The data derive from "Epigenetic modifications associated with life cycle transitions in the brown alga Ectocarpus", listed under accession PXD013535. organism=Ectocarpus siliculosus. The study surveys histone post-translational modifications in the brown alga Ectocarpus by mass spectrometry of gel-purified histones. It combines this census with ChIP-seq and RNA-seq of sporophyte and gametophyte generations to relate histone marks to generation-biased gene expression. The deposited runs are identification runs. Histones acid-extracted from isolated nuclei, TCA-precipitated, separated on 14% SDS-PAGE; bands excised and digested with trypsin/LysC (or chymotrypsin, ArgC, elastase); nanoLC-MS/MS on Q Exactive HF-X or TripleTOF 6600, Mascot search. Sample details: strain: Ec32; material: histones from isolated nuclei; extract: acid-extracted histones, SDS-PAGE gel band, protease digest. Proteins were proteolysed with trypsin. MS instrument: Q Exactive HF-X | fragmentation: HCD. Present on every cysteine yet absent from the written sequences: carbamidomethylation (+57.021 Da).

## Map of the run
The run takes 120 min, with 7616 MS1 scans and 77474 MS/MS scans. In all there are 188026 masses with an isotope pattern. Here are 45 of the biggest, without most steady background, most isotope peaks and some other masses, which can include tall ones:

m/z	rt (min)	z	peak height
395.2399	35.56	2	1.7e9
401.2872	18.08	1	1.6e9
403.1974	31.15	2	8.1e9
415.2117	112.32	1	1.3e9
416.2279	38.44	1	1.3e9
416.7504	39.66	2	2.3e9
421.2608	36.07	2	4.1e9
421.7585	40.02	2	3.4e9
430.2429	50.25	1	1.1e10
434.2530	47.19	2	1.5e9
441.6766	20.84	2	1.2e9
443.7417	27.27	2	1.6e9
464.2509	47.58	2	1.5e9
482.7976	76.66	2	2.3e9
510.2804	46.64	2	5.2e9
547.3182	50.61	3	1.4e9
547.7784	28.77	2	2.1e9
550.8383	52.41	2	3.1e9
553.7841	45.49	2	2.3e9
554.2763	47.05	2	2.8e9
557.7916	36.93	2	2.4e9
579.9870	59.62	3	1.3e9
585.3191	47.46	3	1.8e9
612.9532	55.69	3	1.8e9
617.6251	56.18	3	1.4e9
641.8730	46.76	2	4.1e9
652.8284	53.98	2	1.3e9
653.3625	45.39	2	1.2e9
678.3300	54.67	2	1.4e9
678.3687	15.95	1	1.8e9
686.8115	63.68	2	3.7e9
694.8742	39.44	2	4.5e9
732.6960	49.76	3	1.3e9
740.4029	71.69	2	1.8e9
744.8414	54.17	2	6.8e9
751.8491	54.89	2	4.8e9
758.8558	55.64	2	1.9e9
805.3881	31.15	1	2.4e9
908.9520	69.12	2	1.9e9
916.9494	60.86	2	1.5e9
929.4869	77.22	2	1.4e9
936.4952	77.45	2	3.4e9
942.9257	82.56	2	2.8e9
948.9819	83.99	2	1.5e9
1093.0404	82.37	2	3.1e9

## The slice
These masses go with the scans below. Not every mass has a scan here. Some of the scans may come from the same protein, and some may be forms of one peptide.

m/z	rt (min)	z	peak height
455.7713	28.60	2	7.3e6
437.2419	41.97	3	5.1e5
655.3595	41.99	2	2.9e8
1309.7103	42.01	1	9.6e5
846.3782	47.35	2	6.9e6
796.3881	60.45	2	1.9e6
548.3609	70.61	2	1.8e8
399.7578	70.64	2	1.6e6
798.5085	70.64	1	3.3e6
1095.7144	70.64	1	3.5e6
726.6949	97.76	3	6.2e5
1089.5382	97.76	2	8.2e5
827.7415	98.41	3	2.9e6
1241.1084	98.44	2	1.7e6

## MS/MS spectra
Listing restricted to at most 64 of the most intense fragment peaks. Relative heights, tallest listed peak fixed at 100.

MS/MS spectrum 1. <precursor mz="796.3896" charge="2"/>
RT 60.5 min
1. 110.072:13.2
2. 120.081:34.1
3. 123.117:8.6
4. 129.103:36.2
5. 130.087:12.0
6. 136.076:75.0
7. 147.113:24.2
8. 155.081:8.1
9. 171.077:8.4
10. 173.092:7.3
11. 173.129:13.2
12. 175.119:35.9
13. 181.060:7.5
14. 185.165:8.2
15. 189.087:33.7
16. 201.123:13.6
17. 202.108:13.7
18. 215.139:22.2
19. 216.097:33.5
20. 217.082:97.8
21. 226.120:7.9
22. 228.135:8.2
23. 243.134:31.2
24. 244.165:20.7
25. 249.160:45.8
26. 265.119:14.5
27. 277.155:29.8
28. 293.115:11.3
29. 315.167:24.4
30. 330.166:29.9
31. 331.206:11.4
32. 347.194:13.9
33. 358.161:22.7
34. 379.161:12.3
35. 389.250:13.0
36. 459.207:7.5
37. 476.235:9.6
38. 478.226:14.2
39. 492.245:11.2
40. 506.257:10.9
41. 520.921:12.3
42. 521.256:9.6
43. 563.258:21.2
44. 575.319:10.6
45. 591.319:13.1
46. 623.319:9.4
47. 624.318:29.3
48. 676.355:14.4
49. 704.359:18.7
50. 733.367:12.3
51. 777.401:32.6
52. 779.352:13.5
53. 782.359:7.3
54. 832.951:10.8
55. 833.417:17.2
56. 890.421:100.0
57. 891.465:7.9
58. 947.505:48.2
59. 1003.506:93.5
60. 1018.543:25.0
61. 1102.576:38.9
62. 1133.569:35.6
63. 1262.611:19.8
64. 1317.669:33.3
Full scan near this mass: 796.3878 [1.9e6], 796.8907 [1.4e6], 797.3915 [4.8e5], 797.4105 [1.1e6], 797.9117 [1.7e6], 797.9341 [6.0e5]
Ions assigned:
* 147.113 = y1 +K
* 347.194 = y3 +AE
* 476.235 = y4 +E
* 676.355 = y6 +LS
* 777.401 = y7 +T
* 947.505 = y9 +GL
* 1018.543 = y10 +A
* 1133.569 = y11 +D
* 1262.611 = y12 +E
* 217.082 = b2 +SE
* 330.166 = b3 +L
* 459.207 = b4 +E
* 129.103 = y1-H2O
* 130.087 = y1-NH3
* 189.087 = a2
* 358.161 = internal-LED
Peptide: SELEDAGLTLSEAEK
Match probability: 0.99
Source protein: Uncharacterized protein (Esi_0012_0107, D8LDI8)

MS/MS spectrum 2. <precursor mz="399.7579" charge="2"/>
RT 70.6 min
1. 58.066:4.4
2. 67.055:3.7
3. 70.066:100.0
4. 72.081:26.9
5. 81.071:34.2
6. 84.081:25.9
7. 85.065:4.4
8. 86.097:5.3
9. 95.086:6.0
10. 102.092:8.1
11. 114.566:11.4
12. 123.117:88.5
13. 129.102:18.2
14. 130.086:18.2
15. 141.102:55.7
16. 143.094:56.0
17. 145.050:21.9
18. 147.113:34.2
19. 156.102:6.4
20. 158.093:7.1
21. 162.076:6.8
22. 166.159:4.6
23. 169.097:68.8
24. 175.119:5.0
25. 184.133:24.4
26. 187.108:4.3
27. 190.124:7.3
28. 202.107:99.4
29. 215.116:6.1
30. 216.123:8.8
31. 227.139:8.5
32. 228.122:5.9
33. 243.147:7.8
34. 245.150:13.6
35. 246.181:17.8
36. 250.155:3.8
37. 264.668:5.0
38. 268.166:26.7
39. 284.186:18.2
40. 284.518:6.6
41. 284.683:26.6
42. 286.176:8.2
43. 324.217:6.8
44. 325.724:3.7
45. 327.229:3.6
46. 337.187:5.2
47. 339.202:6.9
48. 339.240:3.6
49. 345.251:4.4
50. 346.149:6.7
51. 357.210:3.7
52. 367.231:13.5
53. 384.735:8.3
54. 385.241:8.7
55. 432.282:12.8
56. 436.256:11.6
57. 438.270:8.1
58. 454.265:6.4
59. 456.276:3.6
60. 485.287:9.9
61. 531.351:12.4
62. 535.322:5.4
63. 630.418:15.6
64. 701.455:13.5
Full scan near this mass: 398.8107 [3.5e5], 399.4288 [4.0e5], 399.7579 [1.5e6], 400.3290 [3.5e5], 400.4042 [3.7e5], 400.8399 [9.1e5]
Ions assigned:
* 147.113 = y1 +K
* 246.181 = y2 +V
* 345.251 = y3 +V
* 432.282 = y4 +S
* 531.351 = y5 +V
* 630.418 = y6 +V
* 701.455 = y7 +A
* 169.097 = b2 +PA
* 268.166 = b3 +V
* 367.231 = b4 +V
* 454.265 = b5 +S
* 129.102 = y1-H2O
* 130.086 = y1-NH3
* 250.155 = b3-H2O
* 436.256 = b5-H2O
* 535.322 = b6-H2O
* 141.102 = a2
* 339.240 = a4
* 187.108 = internal-VS
* 286.176 = internal-VVS
* 70.066 = P immonium
* 72.081 = V immonium
* 84.081 = K-NH3 immonium
Peptide: PAVVSVVK
Match probability: 0.99
Source protein: Uncharacterized protein (Esi_0012_0107, D8LDI8)

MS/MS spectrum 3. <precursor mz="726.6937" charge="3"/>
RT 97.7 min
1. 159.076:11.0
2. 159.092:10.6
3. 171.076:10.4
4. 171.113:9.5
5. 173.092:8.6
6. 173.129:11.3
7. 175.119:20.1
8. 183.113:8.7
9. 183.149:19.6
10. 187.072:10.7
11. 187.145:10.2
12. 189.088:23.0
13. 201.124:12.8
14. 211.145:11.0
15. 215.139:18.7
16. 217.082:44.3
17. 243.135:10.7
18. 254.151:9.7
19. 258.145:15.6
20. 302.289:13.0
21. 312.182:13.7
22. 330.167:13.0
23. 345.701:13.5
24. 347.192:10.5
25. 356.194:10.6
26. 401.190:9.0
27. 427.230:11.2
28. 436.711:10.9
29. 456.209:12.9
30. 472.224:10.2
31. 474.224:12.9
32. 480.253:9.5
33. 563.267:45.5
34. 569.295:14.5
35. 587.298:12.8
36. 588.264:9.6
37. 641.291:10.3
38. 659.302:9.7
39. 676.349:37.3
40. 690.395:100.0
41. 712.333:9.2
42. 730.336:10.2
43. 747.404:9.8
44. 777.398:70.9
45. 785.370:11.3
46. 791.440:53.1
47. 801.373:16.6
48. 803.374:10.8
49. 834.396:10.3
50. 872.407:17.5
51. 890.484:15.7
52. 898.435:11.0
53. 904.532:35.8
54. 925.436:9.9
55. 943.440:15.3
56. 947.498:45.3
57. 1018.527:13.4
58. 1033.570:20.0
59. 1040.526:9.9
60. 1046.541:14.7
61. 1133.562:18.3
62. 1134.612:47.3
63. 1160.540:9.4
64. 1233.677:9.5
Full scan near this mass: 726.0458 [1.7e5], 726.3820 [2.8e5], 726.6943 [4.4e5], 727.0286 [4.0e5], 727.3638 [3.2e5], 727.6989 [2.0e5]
Compared with scan 1, this peptide measures about 586.29 Da heavier. The peaks in common include scan 1's b2, y3, y6, y7, y9, y10 and y11.
Ions assigned:
* 347.192 = y3 +AEK
* 563.267 = y5 +SE
* 676.349 = y6 +L
* 777.398 = y7 +T
* 890.484 = y8 +L
* 947.498 = y9 +G
* 1018.527 = y10 +A
* 1133.562 = y11 +D
* 217.082 = b2 +SE
* 474.224 = b5 +SGL
* 587.298 = b6 +L
* 803.374 = b8 +SE
* 1160.540 = b11 +LED
* 258.145 = y2-H2O
* 330.167 = y3-NH3
* 456.209 = b5-H2O
* 569.295 = b6-H2O
* 785.370 = b8-H2O
* 898.435 = b9-H2O
* 189.088 = a2
Peptide: SESGLLSELEDAGLTLSEAEK
Match probability: 0.99
Source protein: Uncharacterized protein (Esi_0012_0107, D8LDI8)

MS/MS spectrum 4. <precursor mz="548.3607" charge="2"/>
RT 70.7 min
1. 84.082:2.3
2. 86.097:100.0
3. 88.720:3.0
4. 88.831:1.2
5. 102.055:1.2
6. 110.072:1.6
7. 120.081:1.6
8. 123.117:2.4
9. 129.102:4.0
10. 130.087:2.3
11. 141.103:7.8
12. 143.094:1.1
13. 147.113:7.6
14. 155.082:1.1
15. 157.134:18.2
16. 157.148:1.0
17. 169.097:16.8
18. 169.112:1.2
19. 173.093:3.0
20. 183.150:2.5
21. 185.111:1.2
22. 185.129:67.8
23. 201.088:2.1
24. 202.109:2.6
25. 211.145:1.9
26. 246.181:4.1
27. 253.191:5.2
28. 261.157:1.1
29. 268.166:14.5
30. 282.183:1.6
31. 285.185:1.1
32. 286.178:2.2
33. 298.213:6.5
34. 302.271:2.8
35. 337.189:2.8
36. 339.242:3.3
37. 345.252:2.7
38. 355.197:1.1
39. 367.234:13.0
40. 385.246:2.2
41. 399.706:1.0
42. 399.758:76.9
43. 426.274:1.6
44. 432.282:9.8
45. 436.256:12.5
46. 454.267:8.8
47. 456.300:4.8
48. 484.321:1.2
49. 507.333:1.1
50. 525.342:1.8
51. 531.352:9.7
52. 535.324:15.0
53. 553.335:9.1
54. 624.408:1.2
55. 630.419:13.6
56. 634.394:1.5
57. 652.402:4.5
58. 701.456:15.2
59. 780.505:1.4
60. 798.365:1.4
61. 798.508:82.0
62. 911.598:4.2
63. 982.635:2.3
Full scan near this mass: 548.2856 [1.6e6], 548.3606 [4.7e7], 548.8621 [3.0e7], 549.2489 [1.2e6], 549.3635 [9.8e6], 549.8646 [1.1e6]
Relative to scan 2, this peptide measures about 297.21 Da heavier. The two peak together, so the shorter may have broken off the longer in the ion source. Recurring here: scan 2's y1, y2, y3, y4, y5, y6 and y7.
Ions assigned:
* 147.113 = y1 +K
* 246.181 = y2 +V
* 345.252 = y3 +V
* 432.282 = y4 +S
* 531.352 = y5 +V
* 630.419 = y6 +V
* 701.456 = y7 +A
* 798.508 = y8 +P
* 399.758 = y8 2+
* 911.598 = y9 +I
* 456.300 = y9 2+
* 982.635 = y10 +A
* 185.129 = b2 +LA
* 298.213 = b3 +I
* 129.102 = y1-H2O
* 130.087 = y1-NH3
* 780.505 = y8-H2O
* 157.134 = a2
* 141.103 = internal-PA-CO
* 169.097 = internal-PA
* 183.150 = internal-IP-CO
* 211.145 = internal-IP
* 268.166 = internal-PAV
* 282.183 = internal-AIP
* 286.178 = internal-VVS
* 367.234 = internal-PAVV
* 385.246 = internal-VVSV
* 454.267 = internal-PAVVS
* 553.335 = internal-PAVVSV
* 84.082 = K-NH3 immonium
* 86.097 = L/I immonium
Peptide: LAIPAVVSVVK
Match probability: 0.99
Source protein: Uncharacterized protein (Esi_0012_0107, D8LDI8)

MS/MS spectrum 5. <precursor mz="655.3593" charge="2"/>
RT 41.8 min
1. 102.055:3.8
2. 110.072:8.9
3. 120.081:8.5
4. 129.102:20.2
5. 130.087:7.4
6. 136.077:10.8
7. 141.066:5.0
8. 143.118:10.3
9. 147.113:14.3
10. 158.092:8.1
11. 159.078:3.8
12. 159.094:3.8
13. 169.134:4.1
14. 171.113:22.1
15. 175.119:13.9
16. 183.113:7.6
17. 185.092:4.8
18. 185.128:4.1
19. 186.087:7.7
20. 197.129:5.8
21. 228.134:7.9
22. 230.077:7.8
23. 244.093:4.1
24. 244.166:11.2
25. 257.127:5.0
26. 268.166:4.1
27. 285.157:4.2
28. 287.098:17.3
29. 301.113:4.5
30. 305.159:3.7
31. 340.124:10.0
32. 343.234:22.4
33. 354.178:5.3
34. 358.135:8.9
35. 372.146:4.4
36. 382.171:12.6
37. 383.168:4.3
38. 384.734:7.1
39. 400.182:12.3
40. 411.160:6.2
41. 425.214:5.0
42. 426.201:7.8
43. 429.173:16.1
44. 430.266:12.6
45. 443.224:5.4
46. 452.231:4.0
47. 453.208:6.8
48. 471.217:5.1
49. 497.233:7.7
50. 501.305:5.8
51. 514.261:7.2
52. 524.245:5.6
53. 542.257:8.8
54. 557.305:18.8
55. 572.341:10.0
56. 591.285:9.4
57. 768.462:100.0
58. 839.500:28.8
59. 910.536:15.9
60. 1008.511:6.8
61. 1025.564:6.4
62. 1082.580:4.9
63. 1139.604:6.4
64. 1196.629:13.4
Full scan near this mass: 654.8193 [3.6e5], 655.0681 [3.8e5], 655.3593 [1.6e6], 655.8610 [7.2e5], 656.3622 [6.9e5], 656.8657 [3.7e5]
Ions assigned:
* 147.113 = y1 +K
* 343.234 = y3 +PV
* 430.266 = y4 +S
* 501.305 = y5 +A
* 572.341 = y6 +A
* 768.462 = y8 +PV
* 384.734 = y8 2+
* 839.500 = y9 +A
* 910.536 = y10 +A
* 1025.564 = y11 +D
* 1082.580 = y12 +G
* 1139.604 = y13 +G
* 1196.629 = y14 +G
* 171.113 = b2 +LG
* 228.134 = b3 +G
* 285.157 = b4 +G
* 400.182 = b5 +D
* 471.217 = b6 +A
* 542.257 = b7 +A
* 129.102 = y1-H2O
* 130.087 = y1-NH3
* 382.171 = b5-H2O
* 453.208 = b6-H2O
* 524.245 = b7-H2O
* 143.118 = a2
* 443.224 = a6
* 514.261 = a7
* 141.066 = internal-AS-H2O
* 159.078 = internal-AS
* 169.134 = internal-PV-CO
* 185.092 = internal-SP
* 197.129 = internal-PV
* 230.077 = internal-GGD
* 244.093 = internal-GDA
* 268.166 = internal-APV
* 287.098 = internal-GGGD
* 301.113 = internal-GGDA
Peptide: LGGGDAAPVAASPVK
Match probability: 0.99
Source protein: Uncharacterized protein (Esi_0012_0107, D8LDI8)

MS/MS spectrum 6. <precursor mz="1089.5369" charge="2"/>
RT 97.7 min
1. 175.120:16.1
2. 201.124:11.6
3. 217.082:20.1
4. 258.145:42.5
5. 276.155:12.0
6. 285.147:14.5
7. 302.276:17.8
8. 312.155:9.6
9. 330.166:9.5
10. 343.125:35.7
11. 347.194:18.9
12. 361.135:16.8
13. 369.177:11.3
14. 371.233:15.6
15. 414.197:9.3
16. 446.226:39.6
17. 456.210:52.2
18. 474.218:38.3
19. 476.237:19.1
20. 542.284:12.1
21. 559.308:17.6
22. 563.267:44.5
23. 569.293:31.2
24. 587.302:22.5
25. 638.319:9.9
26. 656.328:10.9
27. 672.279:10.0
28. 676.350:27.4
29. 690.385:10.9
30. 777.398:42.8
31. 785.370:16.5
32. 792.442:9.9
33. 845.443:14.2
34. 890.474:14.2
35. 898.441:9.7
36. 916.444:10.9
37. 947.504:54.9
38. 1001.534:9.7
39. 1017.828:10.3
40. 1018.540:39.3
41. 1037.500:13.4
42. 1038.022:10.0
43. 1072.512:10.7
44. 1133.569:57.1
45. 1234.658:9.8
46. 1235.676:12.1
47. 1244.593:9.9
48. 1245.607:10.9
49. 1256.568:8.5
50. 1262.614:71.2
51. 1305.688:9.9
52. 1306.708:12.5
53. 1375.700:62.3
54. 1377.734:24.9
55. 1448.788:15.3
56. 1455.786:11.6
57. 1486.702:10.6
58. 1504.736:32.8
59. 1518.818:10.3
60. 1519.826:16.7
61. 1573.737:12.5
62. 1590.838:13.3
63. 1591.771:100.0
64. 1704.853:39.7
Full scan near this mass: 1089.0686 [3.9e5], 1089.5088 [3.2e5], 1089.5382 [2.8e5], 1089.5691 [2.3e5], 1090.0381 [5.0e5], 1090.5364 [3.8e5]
The same neutral mass as scan 3, in a different charge state and at about the same time. Recurring here: that scan's y3, y5, y6, y7, y8, y9, y10 and y11.
Ions assigned:
* 276.155 = y2 +EK
* 347.194 = y3 +A
* 476.237 = y4 +E
* 563.267 = y5 +S
* 676.350 = y6 +L
* 777.398 = y7 +T
* 890.474 = y8 +L
* 947.504 = y9 +G
* 1018.540 = y10 +A
* 1133.569 = y11 +D
* 1262.614 = y12 +E
* 1375.700 = y13 +L
* 1504.736 = y14 +E
* 1591.771 = y15 +S
* 1704.853 = y16 +L
* 217.082 = b2 +SE
* 361.135 = b4 +SG
* 474.218 = b5 +L
* 587.302 = b6 +L
* 258.145 = y2-H2O
* 330.166 = y3-NH3
* 1244.593 = y12-H2O
* 1037.500 = y20-NH3 2+
* 343.125 = b4-H2O
* 456.210 = b5-H2O
* 569.293 = b6-H2O
* 656.328 = b7-H2O
* 785.370 = b8-H2O
* 446.226 = a5
* 559.308 = a6
* 201.124 = internal-LS
* 1245.607 = y12-H2O isotope
Peptide: SESGLLSELEDAGLTLSEAEK
Match probability: 0.99
Source protein: Uncharacterized protein (Esi_0012_0107, D8LDI8)

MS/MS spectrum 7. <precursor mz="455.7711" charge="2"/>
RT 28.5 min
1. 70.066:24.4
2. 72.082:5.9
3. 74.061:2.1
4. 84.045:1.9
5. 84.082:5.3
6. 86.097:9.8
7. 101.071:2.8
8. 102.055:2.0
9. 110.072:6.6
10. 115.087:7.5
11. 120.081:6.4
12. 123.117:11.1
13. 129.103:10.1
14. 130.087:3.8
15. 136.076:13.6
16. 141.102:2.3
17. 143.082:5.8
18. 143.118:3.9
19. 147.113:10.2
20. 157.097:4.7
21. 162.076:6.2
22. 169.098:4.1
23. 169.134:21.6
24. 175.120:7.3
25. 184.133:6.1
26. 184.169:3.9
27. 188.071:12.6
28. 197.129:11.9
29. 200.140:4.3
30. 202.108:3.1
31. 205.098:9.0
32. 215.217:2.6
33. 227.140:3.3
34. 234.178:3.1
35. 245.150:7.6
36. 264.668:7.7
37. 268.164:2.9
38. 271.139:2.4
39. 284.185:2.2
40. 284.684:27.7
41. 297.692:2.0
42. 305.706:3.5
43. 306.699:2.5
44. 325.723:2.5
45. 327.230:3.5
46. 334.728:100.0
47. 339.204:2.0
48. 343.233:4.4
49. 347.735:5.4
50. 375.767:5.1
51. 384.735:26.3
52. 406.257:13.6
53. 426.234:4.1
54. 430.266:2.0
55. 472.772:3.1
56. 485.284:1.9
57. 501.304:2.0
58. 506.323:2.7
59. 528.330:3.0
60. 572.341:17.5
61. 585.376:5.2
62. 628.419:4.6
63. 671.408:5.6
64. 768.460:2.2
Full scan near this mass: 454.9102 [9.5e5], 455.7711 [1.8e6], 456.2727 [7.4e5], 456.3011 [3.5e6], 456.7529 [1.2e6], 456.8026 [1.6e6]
Against scan 5, this peptide measures about 399.18 Da lighter. Recurring here: that scan's y1, y3, y4, y5, y6, y8 and y8 2+. Moved by the same mass: that scan's b7 to 143.082 (b2 here).
Ions assigned:
* 147.113 = y1 +K
* 343.233 = y3 +PV
* 430.266 = y4 +S
* 501.304 = y5 +A
* 572.341 = y6 +A
* 671.408 = y7 +V
* 768.460 = y8 +P
* 384.735 = y8 2+
* 143.082 = b2 +AA
* 339.204 = b4 +PV
* 129.103 = y1-H2O
* 130.087 = y1-NH3
* 115.087 = a2
* 268.164 = internal-APV
* 426.234 = internal-PVAAS
* 70.066 = P immonium
* 72.082 = V immonium
* 84.082 = K-NH3 immonium
Peptide: AAPVAASPVK
Match probability: 0.99
Source protein: Uncharacterized protein (Esi_0012_0107, D8LDI8)

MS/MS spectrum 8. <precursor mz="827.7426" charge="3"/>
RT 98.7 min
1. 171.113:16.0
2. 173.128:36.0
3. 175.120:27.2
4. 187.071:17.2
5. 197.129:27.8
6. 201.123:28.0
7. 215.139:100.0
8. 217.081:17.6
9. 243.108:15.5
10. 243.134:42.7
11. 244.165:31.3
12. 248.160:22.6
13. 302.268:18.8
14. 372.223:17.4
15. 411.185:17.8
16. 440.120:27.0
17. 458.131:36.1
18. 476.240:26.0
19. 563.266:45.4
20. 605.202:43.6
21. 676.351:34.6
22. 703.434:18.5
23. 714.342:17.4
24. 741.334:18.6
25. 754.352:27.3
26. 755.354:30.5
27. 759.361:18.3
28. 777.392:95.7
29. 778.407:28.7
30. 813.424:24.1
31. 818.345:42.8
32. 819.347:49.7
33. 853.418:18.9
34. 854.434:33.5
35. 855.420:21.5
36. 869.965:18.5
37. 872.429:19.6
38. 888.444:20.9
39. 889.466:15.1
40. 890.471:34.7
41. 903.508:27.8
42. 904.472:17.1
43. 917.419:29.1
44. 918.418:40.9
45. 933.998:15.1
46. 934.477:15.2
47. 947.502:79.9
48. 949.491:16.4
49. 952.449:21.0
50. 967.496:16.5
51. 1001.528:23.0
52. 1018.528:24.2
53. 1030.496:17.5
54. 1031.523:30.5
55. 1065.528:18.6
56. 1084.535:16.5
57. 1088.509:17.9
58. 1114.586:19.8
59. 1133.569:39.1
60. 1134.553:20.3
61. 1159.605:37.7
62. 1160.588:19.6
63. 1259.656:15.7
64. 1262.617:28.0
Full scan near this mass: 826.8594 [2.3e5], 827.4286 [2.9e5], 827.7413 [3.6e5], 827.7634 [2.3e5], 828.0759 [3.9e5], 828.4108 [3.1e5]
Compared with scan 3, the neutral mass is about 303.15 Da heavier. The peaks in common include that scan's y5, y6, y7, y8, y9, y10 and y11.
Ions assigned:
* 476.240 = y4
* 563.266 = y5 +S
* 676.351 = y6 +L
* 777.392 = y7 +T
* 890.471 = y8 +L
* 947.502 = y9 +G
* 1018.528 = y10 +A
* 1133.569 = y11 +D
* 1262.617 = y12 +E
* 1001.528 = y10-NH3
* 759.361 = b8-H2O
* 872.429 = b9-H2O
* 1088.509 = b11-H2O
Peptide: TTTSESGLLSELEDAGLTLSEAEK
Match probability: 0.90
Source protein: Uncharacterized protein (Esi_0012_0107, D8LDI8)

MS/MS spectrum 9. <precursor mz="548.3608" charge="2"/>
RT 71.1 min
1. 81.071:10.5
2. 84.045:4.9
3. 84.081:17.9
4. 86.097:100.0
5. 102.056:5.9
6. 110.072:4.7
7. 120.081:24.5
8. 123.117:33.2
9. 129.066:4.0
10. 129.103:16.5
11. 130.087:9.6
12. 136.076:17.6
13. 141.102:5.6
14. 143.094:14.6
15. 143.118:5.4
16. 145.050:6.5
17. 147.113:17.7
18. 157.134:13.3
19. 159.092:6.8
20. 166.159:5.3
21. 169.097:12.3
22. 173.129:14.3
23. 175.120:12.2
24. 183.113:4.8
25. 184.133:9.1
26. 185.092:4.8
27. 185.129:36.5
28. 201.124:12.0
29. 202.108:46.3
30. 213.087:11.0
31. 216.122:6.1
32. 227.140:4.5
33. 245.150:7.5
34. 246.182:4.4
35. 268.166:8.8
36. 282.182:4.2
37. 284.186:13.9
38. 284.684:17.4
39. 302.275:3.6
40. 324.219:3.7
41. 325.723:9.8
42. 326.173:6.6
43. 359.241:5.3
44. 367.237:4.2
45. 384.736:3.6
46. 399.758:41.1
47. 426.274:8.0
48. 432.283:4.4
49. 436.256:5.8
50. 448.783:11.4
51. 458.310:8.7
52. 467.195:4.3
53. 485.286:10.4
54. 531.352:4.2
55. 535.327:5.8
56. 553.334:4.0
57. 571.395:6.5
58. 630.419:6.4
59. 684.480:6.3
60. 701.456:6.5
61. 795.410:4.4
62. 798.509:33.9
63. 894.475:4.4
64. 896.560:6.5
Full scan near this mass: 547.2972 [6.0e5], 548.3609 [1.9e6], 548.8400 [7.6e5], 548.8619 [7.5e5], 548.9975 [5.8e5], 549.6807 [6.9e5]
The same precursor as scan 4 and at about the same time. Shared peaks include that scan's y1, y2, y4, y5, y6, y7, y8 and y8 2+.
Ions assigned:
* 147.113 = y1 +K
* 246.182 = y2 +V
* 432.283 = y4 +SV
* 531.352 = y5 +V
* 630.419 = y6 +V
* 701.456 = y7 +A
* 798.509 = y8 +P
* 399.758 = y8 2+
* 185.129 = b2 +LA
* 129.103 = y1-H2O
* 130.087 = y1-NH3
* 157.134 = a2
* 268.166 = internal-PAV
* 282.182 = internal-AIP
* 367.237 = internal-PAVV
* 553.334 = internal-PAVVSV
* 84.081 = K-NH3 immonium
* 86.097 = L/I immonium
Peptide: LAIPAVVSVVK
Match probability: 0.99
Source protein: Uncharacterized protein (Esi_0012_0107, D8LDI8)

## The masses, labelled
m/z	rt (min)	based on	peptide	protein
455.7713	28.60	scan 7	AAPVAASPVK	Uncharacterized protein (D8LDI8)
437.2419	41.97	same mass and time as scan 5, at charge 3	LGGGDAAPVAASPVK	Uncharacterized protein (D8LDI8)
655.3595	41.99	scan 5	LGGGDAAPVAASPVK	Uncharacterized protein (D8LDI8)
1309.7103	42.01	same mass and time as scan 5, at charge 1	LGGGDAAPVAASPVK	Uncharacterized protein (D8LDI8)
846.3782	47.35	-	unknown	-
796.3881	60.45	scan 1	SELEDAGLTLSEAEK	Uncharacterized protein (D8LDI8)
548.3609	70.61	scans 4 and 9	LAIPAVVSVVK	Uncharacterized protein (D8LDI8)
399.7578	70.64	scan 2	PAVVSVVK	Uncharacterized protein (D8LDI8)
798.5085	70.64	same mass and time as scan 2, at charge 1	PAVVSVVK	Uncharacterized protein (D8LDI8)
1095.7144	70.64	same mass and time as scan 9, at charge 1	LAIPAVVSVVK	Uncharacterized protein (D8LDI8)
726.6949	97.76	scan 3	SESGLLSELEDAGLTLSEAEK	Uncharacterized protein (D8LDI8)
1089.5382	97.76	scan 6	SESGLLSELEDAGLTLSEAEK	Uncharacterized protein (D8LDI8)
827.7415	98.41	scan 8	TTTSESGLLSELEDAGLTLSEAEK	Uncharacterized protein (D8LDI8)
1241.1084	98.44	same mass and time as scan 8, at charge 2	TTTSESGLLSELEDAGLTLSEAEK	Uncharacterized protein (D8LDI8)

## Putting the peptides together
- Scans 1, 2, 3, 4, 5, 6, 7, 8 and 9: 7 peptides of Uncharacterized protein (Esi_0012_0107, D8LDI8). These scans cover residues 103-126, 161-171 and 181-195 of its 296 residues.